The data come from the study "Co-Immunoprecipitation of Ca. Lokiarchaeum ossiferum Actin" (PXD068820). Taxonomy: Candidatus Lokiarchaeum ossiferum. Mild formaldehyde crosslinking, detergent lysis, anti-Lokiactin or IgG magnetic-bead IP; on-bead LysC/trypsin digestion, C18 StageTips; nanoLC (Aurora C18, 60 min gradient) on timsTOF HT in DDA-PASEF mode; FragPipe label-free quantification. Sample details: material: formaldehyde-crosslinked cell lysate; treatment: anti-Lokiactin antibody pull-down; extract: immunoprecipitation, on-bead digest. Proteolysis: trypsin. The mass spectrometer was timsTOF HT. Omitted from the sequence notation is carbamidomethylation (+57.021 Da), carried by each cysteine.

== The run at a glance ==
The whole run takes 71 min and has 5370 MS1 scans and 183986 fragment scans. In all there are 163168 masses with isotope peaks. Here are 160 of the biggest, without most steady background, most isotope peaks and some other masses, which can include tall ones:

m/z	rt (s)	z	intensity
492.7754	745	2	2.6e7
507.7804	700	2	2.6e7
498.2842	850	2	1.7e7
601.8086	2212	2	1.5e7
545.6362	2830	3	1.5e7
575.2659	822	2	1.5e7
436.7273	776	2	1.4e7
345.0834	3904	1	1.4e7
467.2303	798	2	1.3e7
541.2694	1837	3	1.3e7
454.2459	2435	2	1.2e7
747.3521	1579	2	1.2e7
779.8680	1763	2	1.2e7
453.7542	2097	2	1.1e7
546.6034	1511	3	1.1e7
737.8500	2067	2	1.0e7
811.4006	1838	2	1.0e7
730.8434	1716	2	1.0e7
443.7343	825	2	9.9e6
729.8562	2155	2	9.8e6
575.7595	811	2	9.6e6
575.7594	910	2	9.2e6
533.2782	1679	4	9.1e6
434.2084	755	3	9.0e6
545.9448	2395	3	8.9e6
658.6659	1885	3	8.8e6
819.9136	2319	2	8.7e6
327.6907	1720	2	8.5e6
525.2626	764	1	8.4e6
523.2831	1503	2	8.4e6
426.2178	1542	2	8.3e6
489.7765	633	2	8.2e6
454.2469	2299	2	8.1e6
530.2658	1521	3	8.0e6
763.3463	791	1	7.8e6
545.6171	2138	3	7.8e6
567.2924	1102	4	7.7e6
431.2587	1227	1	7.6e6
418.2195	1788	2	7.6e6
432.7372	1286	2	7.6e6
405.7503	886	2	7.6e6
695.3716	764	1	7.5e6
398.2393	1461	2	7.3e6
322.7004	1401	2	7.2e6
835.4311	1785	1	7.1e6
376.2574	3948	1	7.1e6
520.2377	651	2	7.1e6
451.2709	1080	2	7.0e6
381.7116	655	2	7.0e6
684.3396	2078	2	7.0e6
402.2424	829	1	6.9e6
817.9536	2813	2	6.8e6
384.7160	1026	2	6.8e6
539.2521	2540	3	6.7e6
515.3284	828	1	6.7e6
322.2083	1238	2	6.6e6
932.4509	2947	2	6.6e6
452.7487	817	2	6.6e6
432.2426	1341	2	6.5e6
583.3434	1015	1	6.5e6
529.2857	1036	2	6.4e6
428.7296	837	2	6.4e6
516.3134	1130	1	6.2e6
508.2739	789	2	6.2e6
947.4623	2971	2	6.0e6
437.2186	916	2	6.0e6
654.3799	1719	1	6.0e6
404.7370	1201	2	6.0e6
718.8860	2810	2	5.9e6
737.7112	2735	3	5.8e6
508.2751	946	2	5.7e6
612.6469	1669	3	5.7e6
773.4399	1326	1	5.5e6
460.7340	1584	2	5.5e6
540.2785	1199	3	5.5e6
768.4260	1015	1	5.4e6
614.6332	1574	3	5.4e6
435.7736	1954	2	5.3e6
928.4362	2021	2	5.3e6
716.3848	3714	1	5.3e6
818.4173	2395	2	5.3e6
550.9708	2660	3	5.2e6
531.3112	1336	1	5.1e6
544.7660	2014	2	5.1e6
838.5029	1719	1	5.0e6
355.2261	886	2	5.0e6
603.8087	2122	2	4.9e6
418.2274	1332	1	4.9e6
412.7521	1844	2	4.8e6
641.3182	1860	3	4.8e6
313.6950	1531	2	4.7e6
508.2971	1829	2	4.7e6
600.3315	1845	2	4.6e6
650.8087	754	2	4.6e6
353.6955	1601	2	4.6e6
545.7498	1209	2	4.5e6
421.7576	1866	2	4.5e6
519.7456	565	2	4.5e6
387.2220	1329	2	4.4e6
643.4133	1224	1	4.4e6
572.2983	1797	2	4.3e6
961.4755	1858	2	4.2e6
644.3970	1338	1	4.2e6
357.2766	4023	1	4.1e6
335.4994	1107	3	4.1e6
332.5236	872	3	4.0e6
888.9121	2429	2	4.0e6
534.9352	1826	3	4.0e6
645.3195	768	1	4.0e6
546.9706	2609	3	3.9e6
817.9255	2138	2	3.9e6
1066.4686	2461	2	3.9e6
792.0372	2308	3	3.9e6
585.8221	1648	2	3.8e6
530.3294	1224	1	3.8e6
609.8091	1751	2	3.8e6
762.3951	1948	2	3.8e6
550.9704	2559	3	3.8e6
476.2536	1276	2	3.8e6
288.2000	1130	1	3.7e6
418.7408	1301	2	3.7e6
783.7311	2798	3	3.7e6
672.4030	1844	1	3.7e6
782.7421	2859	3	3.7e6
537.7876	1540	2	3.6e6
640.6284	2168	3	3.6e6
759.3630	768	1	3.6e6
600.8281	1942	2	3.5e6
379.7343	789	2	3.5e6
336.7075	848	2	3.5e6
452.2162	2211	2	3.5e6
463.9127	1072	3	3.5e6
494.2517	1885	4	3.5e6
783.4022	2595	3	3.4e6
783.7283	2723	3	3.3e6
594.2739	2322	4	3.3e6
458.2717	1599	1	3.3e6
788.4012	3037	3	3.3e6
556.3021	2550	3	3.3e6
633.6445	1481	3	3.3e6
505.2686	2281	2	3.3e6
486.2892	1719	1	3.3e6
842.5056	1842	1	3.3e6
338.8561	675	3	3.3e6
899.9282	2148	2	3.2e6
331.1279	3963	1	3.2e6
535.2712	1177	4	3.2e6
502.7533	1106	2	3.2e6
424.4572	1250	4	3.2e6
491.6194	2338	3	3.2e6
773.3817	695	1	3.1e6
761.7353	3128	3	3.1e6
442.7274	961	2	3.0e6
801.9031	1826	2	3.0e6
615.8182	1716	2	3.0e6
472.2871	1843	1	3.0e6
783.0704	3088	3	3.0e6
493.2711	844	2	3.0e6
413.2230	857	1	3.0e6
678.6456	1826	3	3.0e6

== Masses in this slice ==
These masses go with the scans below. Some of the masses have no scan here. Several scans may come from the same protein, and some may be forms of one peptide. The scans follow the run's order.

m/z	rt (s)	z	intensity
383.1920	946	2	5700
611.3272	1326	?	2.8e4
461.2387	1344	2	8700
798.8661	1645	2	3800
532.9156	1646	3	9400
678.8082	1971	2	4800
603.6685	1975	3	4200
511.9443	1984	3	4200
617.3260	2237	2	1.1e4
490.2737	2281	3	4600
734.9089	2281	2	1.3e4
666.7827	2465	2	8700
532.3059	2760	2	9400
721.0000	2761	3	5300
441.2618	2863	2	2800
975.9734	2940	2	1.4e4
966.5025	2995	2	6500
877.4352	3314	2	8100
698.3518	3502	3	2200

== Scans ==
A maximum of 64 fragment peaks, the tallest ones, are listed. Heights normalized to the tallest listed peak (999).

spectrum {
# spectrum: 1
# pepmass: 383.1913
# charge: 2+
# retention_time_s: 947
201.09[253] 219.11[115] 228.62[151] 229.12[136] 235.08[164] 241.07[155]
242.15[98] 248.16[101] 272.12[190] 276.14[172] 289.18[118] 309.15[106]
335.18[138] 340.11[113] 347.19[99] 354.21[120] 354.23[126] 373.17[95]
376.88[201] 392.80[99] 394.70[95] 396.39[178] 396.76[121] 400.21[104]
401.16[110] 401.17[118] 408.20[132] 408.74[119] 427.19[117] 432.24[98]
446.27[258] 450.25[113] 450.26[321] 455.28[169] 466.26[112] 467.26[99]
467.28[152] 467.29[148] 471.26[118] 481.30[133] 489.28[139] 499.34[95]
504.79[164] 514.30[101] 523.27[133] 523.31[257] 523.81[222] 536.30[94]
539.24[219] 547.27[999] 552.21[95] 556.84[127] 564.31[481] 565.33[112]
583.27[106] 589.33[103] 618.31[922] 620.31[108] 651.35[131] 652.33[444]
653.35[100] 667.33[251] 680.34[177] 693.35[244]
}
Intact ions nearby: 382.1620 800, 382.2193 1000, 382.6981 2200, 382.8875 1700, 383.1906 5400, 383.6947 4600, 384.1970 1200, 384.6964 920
Potential peptides:
* FAAEEAK [0.75]
From: GTP 3',8-cyclase (NEF87_000832, A0ABY6HNS9), if the peptide is right
Assignments: 219.11 -> b2, 347.19 -> y3, 401.17 -> b4-H2O, 547.27 -> y5, 618.31 -> y6

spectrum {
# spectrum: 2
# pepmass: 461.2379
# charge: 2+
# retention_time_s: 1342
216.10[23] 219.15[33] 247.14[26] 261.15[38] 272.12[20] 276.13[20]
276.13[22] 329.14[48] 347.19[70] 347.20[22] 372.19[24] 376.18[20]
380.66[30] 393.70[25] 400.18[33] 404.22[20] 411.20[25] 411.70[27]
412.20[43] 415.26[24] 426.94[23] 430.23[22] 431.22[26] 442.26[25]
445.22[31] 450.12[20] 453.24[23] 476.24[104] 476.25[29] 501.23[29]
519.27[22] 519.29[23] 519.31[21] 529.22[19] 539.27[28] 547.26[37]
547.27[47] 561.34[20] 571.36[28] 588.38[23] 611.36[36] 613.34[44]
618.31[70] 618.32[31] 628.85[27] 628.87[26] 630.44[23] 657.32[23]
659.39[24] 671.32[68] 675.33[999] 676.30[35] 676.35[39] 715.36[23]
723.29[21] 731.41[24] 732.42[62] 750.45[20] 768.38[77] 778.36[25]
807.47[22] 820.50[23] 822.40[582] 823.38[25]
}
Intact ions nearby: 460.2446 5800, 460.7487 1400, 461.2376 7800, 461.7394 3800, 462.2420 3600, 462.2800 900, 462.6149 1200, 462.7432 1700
Potential peptides:
* VFGAAEAEK [0.99]
From: 3-hydroxypropionyl-coenzyme A dehydratase (NEF87_002967, A0ABY6HT37)
Assignments: 219.15 -> a2, 247.14 -> b2, 272.12 -> int AAE, 329.14 -> int GAAE, 347.19 -> y3, 411.70 -> y8 2+, 476.24 -> y4, 547.27 -> y5, 618.31 -> y6, 657.32 -> y7-H2O, 675.33 -> y7, 822.40 -> y8

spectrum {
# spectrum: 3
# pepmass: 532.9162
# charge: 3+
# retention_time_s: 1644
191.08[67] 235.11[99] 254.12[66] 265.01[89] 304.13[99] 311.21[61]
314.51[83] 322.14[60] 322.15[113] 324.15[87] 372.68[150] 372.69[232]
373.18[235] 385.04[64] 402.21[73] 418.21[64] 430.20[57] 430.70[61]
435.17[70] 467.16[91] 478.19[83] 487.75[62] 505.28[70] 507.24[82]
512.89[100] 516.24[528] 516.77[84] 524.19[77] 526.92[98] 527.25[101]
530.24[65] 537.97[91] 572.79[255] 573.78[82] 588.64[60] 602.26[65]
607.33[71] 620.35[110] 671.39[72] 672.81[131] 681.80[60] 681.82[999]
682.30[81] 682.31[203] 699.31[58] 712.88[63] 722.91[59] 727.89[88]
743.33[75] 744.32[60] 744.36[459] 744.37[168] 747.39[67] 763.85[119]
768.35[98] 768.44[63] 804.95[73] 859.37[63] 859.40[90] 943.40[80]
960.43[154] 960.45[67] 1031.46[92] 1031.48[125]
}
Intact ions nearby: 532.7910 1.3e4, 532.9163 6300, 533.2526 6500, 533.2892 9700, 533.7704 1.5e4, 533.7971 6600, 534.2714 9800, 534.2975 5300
Potential peptides:
* AYSMIATDPDNRDK [0.99]
From: GTP-binding protein (NEF87_000729, A0ABY6HPQ2)
Assignments: 235.11 -> b2, 304.13 -> b3-H2O, 322.14 -> b3, 324.15 -> y5 2+, 372.69 -> y6 2+, 430.20 -> y7 2+, 430.70 -> y7 2+ iso1, 435.17 -> b4-H2O, 507.24 -> y9-H2O 2+, 516.24 -> y9 2+, 526.92 -> parent-H2O 3+, 527.25 -> parent-NH3 3+, 572.79 -> y10 2+, 672.81 -> y12-H2O 2+, 681.82 -> y12 2+, 744.36 -> y6, 859.40 -> y7, 943.40 -> y8-NH3, 960.43 -> y8, 1031.48 -> y9

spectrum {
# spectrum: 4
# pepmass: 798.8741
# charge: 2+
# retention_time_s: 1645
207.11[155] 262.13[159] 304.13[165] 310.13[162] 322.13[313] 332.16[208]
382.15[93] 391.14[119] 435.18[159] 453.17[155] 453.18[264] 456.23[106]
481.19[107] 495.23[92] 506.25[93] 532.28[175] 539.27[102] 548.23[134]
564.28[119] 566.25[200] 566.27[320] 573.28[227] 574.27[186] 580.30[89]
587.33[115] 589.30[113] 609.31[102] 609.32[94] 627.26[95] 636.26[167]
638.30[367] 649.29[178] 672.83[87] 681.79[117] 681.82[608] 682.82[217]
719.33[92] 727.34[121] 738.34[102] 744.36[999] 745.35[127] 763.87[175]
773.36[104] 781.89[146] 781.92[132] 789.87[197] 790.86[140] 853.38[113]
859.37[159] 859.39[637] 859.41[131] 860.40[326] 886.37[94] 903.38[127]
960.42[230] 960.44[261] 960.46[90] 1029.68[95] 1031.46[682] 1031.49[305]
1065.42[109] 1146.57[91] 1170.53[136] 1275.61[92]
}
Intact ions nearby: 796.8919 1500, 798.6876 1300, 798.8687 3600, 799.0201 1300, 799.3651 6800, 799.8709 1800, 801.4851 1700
The same neutral mass as scan 3, at another charge and at about the same time. Recurring here: scan 3's b3, y6, y7, y8, y9 and y12 2+.
Potential peptides:
* AYSMIATDPDNRDK [0.99]
From: GTP-binding protein (NEF87_000729, A0ABY6HPQ2)
Assignments: 207.11 -> a2, 262.13 -> y2, 304.13 -> b3-H2O, 322.13 -> b3, 382.15 -> int YSM, 435.18 -> b4-H2O, 453.18 -> b4, 532.28 -> y4, 564.28 -> y10-NH3 2+, 566.27 -> b5, 638.30 -> y11 2+, 681.82 -> y12 2+, 727.34 -> y6-NH3, 738.34 -> b7, 744.36 -> y6, 789.87 -> parent-H2O 2+, 853.38 -> b8, 859.39 -> y7, 960.44 -> y8, 1031.46 -> y9, 1275.61 -> y11

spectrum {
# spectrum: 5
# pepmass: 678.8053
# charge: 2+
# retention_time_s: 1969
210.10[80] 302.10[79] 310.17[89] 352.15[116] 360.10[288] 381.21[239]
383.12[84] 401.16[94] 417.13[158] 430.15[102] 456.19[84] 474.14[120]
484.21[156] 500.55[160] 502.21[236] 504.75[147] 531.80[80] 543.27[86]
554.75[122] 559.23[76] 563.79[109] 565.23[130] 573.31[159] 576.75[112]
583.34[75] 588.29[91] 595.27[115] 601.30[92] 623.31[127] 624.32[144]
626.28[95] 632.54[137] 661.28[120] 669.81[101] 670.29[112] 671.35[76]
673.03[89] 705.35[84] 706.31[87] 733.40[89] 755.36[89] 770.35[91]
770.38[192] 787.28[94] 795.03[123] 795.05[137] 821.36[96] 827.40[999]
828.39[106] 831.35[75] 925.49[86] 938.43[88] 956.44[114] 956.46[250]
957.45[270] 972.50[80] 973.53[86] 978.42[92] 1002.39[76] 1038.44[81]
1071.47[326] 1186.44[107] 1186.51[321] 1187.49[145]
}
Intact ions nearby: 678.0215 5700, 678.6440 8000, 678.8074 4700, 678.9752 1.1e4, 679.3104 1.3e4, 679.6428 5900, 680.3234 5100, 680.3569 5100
Potential peptides:
* GLDDEGFNQAYK [0.99]
From: GTP-binding protein (NEF87_000729, A0ABY6HPQ2)
Assignments: 302.10 -> int DEG, 310.17 -> y2, 360.10 -> int DDE, 381.21 -> y3, 401.16 -> b4, 623.31 -> y5, 669.81 -> parent-H2O 2+, 670.29 -> parent-NH3 2+, 770.38 -> y6, 827.40 -> y7, 938.43 -> y8-H2O, 956.44 -> y8, 1071.47 -> y9, 1186.51 -> y10

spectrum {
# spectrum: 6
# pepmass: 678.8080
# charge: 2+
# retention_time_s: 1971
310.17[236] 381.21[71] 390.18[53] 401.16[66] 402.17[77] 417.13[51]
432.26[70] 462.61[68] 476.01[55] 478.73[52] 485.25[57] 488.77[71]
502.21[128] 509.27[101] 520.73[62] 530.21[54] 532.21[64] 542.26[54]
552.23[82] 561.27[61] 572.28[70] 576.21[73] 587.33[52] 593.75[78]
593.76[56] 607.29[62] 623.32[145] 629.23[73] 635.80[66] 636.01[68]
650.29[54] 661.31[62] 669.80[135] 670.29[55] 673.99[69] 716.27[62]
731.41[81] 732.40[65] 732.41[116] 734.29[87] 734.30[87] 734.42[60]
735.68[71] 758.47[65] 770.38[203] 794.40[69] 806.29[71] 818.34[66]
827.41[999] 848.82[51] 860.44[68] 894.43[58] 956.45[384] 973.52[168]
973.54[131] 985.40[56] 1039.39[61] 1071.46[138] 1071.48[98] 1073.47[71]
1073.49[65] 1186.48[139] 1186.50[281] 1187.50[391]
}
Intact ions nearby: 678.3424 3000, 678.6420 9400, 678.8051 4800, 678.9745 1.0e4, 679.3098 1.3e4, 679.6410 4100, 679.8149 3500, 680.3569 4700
The same precursor as scan 5 and at about the same time. The peaks in common include scan 5's y2, y3, y5, y6, y7, y8, y9 and y10.
Potential peptides:
* GLDDEGFNQAYK [0.99]
From: GTP-binding protein (NEF87_000729, A0ABY6HPQ2)
Assignments: 310.17 -> y2, 381.21 -> y3, 390.18 -> int FNQ, 478.73 -> y8 2+, 509.27 -> y4, 530.21 -> b5, 593.75 -> y10 2+, 623.32 -> y5, 650.29 -> y11 2+, 669.80 -> parent-H2O 2+, 670.29 -> parent-NH3 2+, 734.29 -> b7, 770.38 -> y6, 827.41 -> y7, 956.45 -> y8, 1071.48 -> y9, 1186.50 -> y10, 1187.50 -> y10 iso1

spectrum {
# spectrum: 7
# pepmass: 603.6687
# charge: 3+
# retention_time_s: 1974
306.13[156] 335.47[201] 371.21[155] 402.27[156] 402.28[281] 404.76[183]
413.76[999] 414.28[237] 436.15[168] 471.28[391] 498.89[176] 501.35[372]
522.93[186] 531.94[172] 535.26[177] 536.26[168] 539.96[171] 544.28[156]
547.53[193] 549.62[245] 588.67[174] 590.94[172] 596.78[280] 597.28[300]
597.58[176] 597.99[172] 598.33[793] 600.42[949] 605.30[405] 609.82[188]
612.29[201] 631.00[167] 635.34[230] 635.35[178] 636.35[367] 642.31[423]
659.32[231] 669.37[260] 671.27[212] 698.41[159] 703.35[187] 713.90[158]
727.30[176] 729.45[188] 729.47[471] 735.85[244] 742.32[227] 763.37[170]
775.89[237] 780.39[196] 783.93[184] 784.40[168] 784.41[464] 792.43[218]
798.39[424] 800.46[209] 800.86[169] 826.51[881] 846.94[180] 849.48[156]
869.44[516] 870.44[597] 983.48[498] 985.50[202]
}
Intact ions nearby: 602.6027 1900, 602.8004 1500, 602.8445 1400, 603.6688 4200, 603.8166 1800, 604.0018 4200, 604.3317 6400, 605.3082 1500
Potential peptides:
* KITEYYANPEVVVRK [0.99]
From: GTP 3',8-cyclase (NEF87_000832, A0ABY6HNS9)
Assignments: 402.28 -> y3, 404.76 -> y7-H2O 2+, 413.76 -> y7 2+, 501.35 -> y4, 596.78 -> b10-NH3 2+, 597.28 -> b10-NH3 2+ iso1, 597.99 -> parent-NH3 3+, 600.42 -> y5, 605.30 -> b10 2+, 635.34 -> b5, 669.37 -> y11 2+, 729.47 -> y6, 775.89 -> y13-NH3 2+, 780.39 -> b6-H2O, 784.41 -> y13 2+, 798.39 -> b6, 826.51 -> y7, 869.44 -> b7, 983.48 -> b8

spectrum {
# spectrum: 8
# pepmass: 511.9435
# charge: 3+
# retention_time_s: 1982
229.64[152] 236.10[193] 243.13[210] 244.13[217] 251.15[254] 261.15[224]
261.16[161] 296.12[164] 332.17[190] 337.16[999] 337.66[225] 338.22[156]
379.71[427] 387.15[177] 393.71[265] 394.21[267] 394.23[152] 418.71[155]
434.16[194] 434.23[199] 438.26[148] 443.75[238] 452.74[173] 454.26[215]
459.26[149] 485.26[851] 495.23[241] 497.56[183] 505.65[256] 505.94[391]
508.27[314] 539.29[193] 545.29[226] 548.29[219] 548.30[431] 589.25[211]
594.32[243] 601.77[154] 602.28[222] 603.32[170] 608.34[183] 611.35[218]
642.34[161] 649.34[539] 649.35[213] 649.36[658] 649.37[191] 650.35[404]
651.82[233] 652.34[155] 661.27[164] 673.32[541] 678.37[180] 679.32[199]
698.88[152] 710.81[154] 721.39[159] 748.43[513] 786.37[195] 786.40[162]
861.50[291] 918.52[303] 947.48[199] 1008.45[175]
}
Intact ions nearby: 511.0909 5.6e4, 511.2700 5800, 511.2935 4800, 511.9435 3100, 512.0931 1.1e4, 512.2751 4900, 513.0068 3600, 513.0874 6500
Potential peptides:
* HLPHMGIVTTVSNK [0.99]
From: GTP 3',8-cyclase (NEF87_000832, A0ABY6HNS9)
Assignments: 244.13 -> y2-NH3, 251.15 -> b2, 261.16 -> y2, 337.16 -> b6 2+, 393.71 -> b7 2+, 394.21 -> b7 2+ iso1, 434.23 -> b8-H2O 2+, 485.26 -> b4, 505.94 -> parent-H2O 3+, 548.30 -> y5, 642.34 -> y12 2+, 649.35 -> y6, 673.32 -> b6, 698.88 -> y13 2+, 748.43 -> y7, 786.40 -> b7, 861.50 -> y8, 918.52 -> y9

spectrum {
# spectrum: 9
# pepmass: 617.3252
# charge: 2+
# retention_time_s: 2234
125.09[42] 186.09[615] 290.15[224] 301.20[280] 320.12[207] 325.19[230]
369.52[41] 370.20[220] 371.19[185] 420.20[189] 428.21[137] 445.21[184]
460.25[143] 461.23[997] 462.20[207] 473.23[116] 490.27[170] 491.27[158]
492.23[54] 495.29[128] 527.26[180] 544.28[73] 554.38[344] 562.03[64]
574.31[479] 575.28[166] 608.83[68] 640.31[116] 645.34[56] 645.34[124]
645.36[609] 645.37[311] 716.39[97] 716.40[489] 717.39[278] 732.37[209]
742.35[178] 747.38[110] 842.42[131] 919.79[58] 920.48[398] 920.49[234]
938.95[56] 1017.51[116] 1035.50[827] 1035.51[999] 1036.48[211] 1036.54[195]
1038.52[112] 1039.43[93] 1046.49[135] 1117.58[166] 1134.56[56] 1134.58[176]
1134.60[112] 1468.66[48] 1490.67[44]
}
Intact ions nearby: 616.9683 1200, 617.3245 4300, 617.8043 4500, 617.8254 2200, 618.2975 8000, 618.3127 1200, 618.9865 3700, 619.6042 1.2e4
Potential peptides:
* VVDGFAAINAEK [0.99]
From: GTP 3',8-cyclase (NEF87_000832, A0ABY6HNS9)
Assignments: 290.15 -> int FAA, 320.12 -> int DGF, 371.19 -> b4, 428.21 -> int INAE, 461.23 -> y4, 574.31 -> y5, 645.36 -> y6, 716.40 -> y7, 920.48 -> y9, 1017.51 -> y10-H2O, 1035.51 -> y10, 1134.58 -> y11

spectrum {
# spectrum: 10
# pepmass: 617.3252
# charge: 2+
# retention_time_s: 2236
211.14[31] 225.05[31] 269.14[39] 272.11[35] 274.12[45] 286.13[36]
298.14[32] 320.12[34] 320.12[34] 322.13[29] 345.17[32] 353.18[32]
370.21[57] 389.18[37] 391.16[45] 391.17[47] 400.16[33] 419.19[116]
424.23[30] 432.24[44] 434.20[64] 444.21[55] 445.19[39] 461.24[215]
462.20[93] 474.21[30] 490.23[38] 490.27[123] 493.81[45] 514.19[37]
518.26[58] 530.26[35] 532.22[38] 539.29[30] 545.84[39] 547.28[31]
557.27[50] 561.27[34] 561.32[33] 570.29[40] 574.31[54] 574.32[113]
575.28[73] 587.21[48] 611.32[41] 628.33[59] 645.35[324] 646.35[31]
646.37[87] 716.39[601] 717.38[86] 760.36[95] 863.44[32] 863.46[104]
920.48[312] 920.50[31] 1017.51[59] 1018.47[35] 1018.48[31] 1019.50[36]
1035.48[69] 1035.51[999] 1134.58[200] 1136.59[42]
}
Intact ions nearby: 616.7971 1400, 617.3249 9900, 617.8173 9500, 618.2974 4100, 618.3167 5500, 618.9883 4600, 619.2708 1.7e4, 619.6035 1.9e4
Same precursor as scan 9 and at about the same time. Recurring here: scan 9's y4, y5, y6, y7, y9, y10 and y11.
Potential peptides:
* VVDGFAAINAEK [0.99]
From: GTP 3',8-cyclase (NEF87_000832, A0ABY6HNS9)
Assignments: 320.12 -> int DGF, 353.18 -> b4-H2O, 370.21 -> int AAIN, 391.16 -> int DGFA, 419.19 -> int VDGF, 432.24 -> y8 2+, 444.21 -> y4-NH3, 461.24 -> y4, 490.27 -> a5, 518.26 -> b5, 574.32 -> y5, 628.33 -> y6-NH3, 645.35 -> y6, 716.39 -> y7, 863.46 -> y8, 920.48 -> y9, 1017.51 -> y10-H2O, 1018.48 -> y10-NH3, 1035.51 -> y10, 1134.58 -> y11

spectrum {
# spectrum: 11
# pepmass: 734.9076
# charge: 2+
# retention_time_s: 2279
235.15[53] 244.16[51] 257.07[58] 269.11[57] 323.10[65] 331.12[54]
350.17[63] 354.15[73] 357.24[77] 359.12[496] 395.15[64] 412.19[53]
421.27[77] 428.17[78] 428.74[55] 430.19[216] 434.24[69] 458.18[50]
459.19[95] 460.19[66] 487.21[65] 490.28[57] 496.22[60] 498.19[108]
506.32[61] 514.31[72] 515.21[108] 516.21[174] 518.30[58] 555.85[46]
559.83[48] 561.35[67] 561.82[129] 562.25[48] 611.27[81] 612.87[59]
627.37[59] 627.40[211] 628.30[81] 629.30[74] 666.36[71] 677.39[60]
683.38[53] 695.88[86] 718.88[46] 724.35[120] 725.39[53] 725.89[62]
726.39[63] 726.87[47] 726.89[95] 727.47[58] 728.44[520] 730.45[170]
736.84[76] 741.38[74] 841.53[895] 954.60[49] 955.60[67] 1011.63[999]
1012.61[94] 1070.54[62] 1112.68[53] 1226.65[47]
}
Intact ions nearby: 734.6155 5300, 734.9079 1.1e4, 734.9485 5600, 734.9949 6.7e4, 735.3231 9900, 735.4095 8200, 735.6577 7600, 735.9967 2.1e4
Potential peptides:
* DENVGILTINRPK [0.99]
From: 3-hydroxypropionyl-coenzyme A dehydratase (NEF87_002967, A0ABY6HT37)
Assignments: 244.16 -> y2, 331.12 -> a3, 359.12 -> b3, 421.27 -> y7 2+, 430.19 -> a4, 458.18 -> b4, 487.21 -> a5, 498.19 -> b5-NH3, 506.32 -> y9 2+, 514.31 -> y4, 515.21 -> b5, 555.85 -> y10 2+, 611.27 -> b6-NH3, 612.87 -> y11 2+, 627.40 -> y5, 628.30 -> b6, 677.39 -> y12 2+, 724.35 -> b7-NH3, 725.89 -> parent-H2O 2+, 726.39 -> parent-NH3 2+, 726.89 -> parent-NH3 2+ iso1, 728.44 -> y6, 741.38 -> b7, 841.53 -> y7, 954.60 -> y8, 1011.63 -> y9

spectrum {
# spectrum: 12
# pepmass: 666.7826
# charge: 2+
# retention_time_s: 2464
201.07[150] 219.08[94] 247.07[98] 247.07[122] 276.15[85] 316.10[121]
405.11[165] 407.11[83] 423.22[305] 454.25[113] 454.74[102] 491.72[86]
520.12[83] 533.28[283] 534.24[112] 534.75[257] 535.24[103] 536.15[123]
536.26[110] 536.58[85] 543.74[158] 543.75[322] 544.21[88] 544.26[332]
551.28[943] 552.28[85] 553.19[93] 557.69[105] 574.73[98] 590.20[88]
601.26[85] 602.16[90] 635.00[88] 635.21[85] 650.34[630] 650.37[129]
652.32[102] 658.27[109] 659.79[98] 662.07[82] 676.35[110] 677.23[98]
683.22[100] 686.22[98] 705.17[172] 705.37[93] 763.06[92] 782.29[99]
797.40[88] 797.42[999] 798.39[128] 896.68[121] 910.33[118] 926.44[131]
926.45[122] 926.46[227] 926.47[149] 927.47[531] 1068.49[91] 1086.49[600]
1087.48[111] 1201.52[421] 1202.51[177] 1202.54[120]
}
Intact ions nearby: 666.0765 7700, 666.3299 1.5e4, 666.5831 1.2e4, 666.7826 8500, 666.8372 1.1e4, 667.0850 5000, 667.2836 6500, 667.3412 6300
Potential peptides:
* MDCEFVQFEK [0.99]
From: 3-hydroxypropionyl-coenzyme A dehydratase (NEF87_002967, A0ABY6HT37)
Assignments: 219.08 -> a2, 247.07 -> b2, 276.15 -> y2, 405.11 -> int DCE, 407.11 -> b3, 423.22 -> y3, 533.28 -> y4-H2O, 534.75 -> y8-H2O 2+, 535.24 -> y8-NH3 2+, 536.15 -> b4, 543.75 -> y8 2+, 544.26 -> y8 2+ iso1, 551.28 -> y4, 601.26 -> y9 2+, 650.34 -> y5, 658.27 -> parent-NH3 2+, 683.22 -> b5, 782.29 -> b6, 797.42 -> y6, 910.33 -> b7, 926.46 -> y7, 1068.49 -> y8-H2O, 1086.49 -> y8, 1201.52 -> y9

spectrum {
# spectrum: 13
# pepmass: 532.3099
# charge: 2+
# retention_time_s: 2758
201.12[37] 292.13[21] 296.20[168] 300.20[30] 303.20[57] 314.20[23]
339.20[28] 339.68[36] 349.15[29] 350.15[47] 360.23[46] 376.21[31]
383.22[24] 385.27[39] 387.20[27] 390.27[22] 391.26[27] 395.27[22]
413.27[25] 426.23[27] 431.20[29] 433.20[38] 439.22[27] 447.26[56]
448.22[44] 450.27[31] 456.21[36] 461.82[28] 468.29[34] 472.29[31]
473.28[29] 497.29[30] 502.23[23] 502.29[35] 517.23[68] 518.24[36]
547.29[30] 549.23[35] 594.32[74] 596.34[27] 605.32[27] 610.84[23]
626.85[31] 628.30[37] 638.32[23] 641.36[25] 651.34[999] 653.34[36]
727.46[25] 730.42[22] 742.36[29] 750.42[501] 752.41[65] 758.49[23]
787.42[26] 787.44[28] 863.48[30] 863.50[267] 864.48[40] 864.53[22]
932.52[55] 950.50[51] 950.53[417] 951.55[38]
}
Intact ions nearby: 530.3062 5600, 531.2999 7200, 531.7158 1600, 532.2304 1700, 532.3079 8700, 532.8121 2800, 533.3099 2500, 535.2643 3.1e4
Potential peptides:
* ISLVGFSGVGK [0.99]
From: GTP-binding protein (NEF87_000729, A0ABY6HPQ2)
Assignments: 201.12 -> b2, 292.13 -> int GFS, 296.20 -> b3-H2O, 303.20 -> y3, 314.20 -> b3, 349.15 -> int GFSG, 360.23 -> y4, 395.27 -> b4-H2O, 413.27 -> b4, 447.26 -> y5, 594.32 -> y6, 651.34 -> y7, 750.42 -> y8, 863.50 -> y9, 932.52 -> y10-H2O, 950.53 -> y10

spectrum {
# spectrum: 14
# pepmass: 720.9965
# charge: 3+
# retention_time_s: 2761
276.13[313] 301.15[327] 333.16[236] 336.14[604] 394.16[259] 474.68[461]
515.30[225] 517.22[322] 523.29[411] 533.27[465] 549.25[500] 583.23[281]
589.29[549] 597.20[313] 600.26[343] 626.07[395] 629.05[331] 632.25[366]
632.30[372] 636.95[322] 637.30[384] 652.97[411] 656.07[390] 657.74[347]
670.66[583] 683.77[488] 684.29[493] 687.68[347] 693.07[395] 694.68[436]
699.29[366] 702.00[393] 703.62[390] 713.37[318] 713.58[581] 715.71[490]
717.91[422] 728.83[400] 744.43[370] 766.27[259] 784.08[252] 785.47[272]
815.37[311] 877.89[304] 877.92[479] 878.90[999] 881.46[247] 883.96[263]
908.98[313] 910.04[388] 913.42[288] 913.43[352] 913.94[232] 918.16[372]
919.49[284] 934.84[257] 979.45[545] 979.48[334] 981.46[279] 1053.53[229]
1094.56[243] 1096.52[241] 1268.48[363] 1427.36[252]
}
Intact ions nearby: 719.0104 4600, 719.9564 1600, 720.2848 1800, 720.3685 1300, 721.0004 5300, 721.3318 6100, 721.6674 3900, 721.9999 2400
Potential peptides:
* GFMAGADIATMKPMDYEQGK [0.60]
From: 3-hydroxypropionyl-coenzyme A dehydratase (NEF87_002967, A0ABY6HT37), if the peptide is right
Assignments: 336.14 -> b3, 517.22 -> b6-H2O, 632.25 -> b7-H2O, 637.30 -> b13-H2O 2+, 652.97 -> y18 3+, 877.92 -> y16 2+, 913.43 -> y17 2+

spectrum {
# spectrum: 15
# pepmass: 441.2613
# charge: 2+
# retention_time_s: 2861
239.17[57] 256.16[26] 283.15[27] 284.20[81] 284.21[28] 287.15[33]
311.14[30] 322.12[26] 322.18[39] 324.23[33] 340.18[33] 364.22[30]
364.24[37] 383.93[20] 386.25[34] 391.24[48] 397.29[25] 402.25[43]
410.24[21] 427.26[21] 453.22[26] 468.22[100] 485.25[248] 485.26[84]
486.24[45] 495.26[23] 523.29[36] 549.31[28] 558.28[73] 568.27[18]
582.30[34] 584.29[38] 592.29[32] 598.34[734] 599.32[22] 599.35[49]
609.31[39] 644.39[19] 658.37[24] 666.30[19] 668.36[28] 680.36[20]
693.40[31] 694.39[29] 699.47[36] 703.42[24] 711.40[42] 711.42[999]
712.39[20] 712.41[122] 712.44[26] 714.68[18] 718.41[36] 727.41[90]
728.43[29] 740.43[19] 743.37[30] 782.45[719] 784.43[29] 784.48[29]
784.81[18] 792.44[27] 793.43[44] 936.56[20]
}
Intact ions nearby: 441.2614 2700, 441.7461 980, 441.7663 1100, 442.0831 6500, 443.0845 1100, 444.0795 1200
Potential peptides:
* VALLYFR [0.98]
From: GTP 3',8-cyclase (NEF87_000832, A0ABY6HNS9)
Assignments: 283.15 -> int YF-CO, 284.20 -> b3, 311.14 -> int YF, 322.18 -> y2, 397.29 -> b4, 468.22 -> y3-NH3, 485.25 -> y3, 598.34 -> y4, 694.39 -> y5-NH3, 711.42 -> y5, 782.45 -> y6

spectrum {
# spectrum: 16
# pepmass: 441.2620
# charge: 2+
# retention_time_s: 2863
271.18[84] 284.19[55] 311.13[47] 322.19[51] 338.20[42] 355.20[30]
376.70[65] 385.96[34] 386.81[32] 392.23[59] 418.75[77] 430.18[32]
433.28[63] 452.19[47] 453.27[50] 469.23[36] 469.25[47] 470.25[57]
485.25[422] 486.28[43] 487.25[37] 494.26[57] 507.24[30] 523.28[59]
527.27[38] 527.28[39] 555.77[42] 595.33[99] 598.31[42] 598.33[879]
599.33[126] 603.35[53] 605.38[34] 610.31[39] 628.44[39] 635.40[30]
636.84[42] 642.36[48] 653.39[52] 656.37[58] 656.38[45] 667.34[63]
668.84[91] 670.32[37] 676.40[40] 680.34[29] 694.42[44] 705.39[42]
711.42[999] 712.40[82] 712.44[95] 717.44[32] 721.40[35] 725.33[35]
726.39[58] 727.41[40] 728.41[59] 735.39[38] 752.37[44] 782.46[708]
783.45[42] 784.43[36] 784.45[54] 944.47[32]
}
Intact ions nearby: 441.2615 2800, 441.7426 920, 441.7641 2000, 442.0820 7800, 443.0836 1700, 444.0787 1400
The same precursor as scan 15 and at about the same time. Recurring here: scan 15's b3, y2, y3, y4, y5 and y6.
Potential peptides:
* VALLYFR [0.95]
From: GTP 3',8-cyclase (NEF87_000832, A0ABY6HNS9)
Assignments: 284.19 -> b3, 322.19 -> y2, 485.25 -> y3, 598.33 -> y4, 711.42 -> y5, 782.46 -> y6

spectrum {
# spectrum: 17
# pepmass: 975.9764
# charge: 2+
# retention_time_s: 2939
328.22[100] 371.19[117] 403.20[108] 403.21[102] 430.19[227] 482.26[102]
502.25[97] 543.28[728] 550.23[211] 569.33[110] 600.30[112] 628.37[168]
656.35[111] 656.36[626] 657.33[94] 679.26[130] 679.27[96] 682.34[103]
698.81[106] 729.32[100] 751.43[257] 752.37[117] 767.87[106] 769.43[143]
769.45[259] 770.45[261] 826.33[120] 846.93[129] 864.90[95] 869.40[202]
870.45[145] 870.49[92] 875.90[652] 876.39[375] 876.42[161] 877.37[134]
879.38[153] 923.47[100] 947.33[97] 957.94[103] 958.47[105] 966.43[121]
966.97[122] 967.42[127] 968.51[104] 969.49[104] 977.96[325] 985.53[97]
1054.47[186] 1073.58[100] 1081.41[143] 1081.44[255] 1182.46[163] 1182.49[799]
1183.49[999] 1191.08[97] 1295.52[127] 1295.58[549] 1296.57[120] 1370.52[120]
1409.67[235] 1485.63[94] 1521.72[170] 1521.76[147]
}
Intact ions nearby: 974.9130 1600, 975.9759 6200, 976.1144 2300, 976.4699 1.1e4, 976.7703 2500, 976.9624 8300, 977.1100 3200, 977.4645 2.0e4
Potential peptides:
* GSDAVLLITDSSLENCEK [0.99]
From: GTP-binding protein (NEF87_000729, A0ABY6HPQ2)
Assignments: 328.22 -> int LIT, 430.19 -> b5, 543.28 -> b6, 550.23 -> y4, 628.37 -> a7, 656.36 -> b7, 679.27 -> y5, 751.43 -> b8-H2O, 752.37 -> y13-H2O 2+, 769.45 -> b8, 870.49 -> b9, 879.38 -> y7, 966.43 -> y8, 966.97 -> parent-H2O 2+, 967.42 -> y8 iso1, 985.53 -> b10, 1081.44 -> y9, 1182.49 -> y10, 1183.49 -> y10 iso1, 1295.58 -> y11, 1521.76 -> y13

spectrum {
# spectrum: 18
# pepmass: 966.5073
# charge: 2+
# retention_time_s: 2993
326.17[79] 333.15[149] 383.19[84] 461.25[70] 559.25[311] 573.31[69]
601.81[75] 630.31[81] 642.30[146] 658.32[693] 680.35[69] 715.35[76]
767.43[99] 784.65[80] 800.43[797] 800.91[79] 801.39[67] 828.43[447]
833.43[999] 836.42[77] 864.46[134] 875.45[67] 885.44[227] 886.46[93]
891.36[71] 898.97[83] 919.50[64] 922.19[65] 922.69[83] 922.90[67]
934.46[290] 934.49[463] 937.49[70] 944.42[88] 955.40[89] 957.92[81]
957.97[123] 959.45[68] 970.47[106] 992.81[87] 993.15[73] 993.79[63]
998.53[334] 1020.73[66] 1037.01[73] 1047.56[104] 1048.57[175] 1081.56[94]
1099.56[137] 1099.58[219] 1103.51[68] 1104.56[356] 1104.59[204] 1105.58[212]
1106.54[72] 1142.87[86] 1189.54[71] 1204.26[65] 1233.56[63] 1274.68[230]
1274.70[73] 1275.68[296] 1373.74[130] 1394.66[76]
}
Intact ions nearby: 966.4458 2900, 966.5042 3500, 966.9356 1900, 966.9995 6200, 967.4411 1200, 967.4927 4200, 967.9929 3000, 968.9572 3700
Potential peptides:
* FGQPEVGLGITPGFAGTQR [0.99]
From: 3-hydroxypropionyl-coenzyme A dehydratase (NEF87_002967, A0ABY6HT37)
Assignments: 333.15 -> b3, 461.25 -> y4, 559.25 -> b5, 658.32 -> b6, 715.35 -> b7, 800.43 -> y16 2+, 828.43 -> b8, 833.43 -> y8, 864.46 -> y17 2+, 885.44 -> b9, 934.49 -> y9, 957.97 -> parent-NH3 2+, 998.53 -> b10, 1047.56 -> y10, 1081.56 -> b11-H2O, 1099.58 -> b11, 1104.59 -> y11, 1274.68 -> y13, 1275.68 -> y13 iso1, 1373.74 -> y14

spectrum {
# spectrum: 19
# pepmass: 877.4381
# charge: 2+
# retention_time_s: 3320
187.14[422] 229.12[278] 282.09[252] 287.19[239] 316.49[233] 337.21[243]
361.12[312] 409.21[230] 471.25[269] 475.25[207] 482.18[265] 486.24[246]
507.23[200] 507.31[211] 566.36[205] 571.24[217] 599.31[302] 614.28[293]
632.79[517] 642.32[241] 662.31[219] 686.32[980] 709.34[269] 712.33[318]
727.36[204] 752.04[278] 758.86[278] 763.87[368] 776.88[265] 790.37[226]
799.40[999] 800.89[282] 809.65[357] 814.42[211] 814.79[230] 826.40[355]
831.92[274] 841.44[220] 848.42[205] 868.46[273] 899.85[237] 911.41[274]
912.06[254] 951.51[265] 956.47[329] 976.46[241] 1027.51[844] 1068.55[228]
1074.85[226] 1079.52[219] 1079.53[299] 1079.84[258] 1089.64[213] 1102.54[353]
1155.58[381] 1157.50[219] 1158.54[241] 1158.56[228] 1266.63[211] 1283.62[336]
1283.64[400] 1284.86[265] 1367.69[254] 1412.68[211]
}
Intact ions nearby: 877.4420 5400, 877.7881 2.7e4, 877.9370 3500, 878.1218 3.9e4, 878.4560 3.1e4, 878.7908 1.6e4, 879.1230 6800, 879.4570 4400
Potential peptides:
* DLLEQQDILYNDFK [0.99]
From: Uncharacterized protein (NEF87_003298, A0ABY6HUJ2)
Assignments: 229.12 -> b2, 409.21 -> y3, 471.25 -> b4, 599.31 -> b5, 642.32 -> y10 2+, 686.32 -> y5, 709.34 -> b6-H2O, 727.36 -> b6, 799.40 -> y6, 1027.51 -> y8, 1068.55 -> b9, 1155.58 -> y9, 1283.62 -> y10, 1412.68 -> y11

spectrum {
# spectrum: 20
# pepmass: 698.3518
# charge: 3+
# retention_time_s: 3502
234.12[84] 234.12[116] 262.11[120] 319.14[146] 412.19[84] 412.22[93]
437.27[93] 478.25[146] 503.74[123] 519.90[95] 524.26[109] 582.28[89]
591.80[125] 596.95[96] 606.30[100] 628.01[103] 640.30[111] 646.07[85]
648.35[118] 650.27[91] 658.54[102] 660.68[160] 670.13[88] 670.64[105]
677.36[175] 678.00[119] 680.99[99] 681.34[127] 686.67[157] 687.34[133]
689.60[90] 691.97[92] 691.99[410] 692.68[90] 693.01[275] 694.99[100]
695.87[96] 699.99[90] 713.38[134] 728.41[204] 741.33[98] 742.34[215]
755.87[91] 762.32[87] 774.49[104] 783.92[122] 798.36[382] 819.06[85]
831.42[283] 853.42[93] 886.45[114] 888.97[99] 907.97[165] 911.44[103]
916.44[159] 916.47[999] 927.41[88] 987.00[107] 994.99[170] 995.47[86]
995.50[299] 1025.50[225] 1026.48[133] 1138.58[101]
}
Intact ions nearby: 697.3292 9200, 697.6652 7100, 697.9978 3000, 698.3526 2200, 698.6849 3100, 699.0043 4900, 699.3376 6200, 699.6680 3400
Potential peptides:
* NFGLSWHIINLGTYTNDK [0.99]
From: GTP 3',8-cyclase (NEF87_000832, A0ABY6HNS9)
Assignments: 234.12 -> a2, 262.11 -> b2, 319.14 -> b3, 478.25 -> b8 2+, 524.26 -> int LSWH, 591.80 -> b10 2+, 640.30 -> y5, 648.35 -> b11 2+, 692.68 -> parent-NH3 3+, 741.33 -> y6, 798.36 -> y7, 831.42 -> y14 2+, 907.97 -> y16-NH3 2+, 911.44 -> y8, 916.47 -> b16 2+, 1025.50 -> y9, 1138.58 -> y10

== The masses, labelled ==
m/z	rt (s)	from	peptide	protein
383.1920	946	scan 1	FAAEEAK (uncertain)	GTP 3',8-cyclase (A0ABY6HNS9), if the peptide is right
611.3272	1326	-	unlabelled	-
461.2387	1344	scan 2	VFGAAEAEK	3-hydroxypropionyl-coenzyme A dehydratase (A0ABY6HT37)
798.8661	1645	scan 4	AYSMIATDPDNRDK	GTP-binding protein (A0ABY6HPQ2)
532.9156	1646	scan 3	AYSMIATDPDNRDK	GTP-binding protein (A0ABY6HPQ2)
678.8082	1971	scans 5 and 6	GLDDEGFNQAYK	GTP-binding protein (A0ABY6HPQ2)
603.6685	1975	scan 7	KITEYYANPEVVVRK	GTP 3',8-cyclase (A0ABY6HNS9)
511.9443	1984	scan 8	HLPHMGIVTTVSNK	GTP 3',8-cyclase (A0ABY6HNS9)
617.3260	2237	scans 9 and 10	VVDGFAAINAEK	GTP 3',8-cyclase (A0ABY6HNS9)
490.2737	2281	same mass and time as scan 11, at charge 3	DENVGILTINRPK	3-hydroxypropionyl-coenzyme A dehydratase (A0ABY6HT37)
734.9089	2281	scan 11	DENVGILTINRPK	3-hydroxypropionyl-coenzyme A dehydratase (A0ABY6HT37)
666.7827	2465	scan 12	MDCEFVQFEK	3-hydroxypropionyl-coenzyme A dehydratase (A0ABY6HT37)
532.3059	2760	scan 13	ISLVGFSGVGK	GTP-binding protein (A0ABY6HPQ2)
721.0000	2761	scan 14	GFMAGADIATMKPMDYEQGK (uncertain)	3-hydroxypropionyl-coenzyme A dehydratase (A0ABY6HT37), if the peptide is right
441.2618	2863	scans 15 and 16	VALLYFR	GTP 3',8-cyclase (A0ABY6HNS9)
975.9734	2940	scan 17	GSDAVLLITDSSLENCEK	GTP-binding protein (A0ABY6HPQ2)
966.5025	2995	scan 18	FGQPEVGLGITPGFAGTQR	3-hydroxypropionyl-coenzyme A dehydratase (A0ABY6HT37)
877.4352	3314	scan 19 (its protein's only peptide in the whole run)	DLLEQQDILYNDFK	Uncharacterized protein (A0ABY6HUJ2) (rests on one peptide)
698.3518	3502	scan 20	NFGLSWHIINLGTYTNDK	GTP 3',8-cyclase (A0ABY6HNS9)

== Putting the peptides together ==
- Scans 2, 11, 12 and 18: 4 peptides of 3-hydroxypropionyl-coenzyme A dehydratase (NEF87_002967, A0ABY6HT37). These scans cover residues 1-23, 129-147 and 166-174 of its 259 residues. Scan 14 may belong here too.
- Scans 3, 4, 5, 6, 13 and 17: 4 peptides of GTP-binding protein (NEF87_000729, A0ABY6HPQ2). These scans cover residues 22-33, 128-138, 193-210 and 253-266 of its 653 residues.
- Scans 7, 8, 9, 10, 15, 16 and 20: 5 peptides of GTP 3',8-cyclase (NEF87_000832, A0ABY6HNS9). These scans cover residues 47-53, 180-191, 197-210, 224-241 and 303-317 of its 396 residues. Scan 1 may belong here too.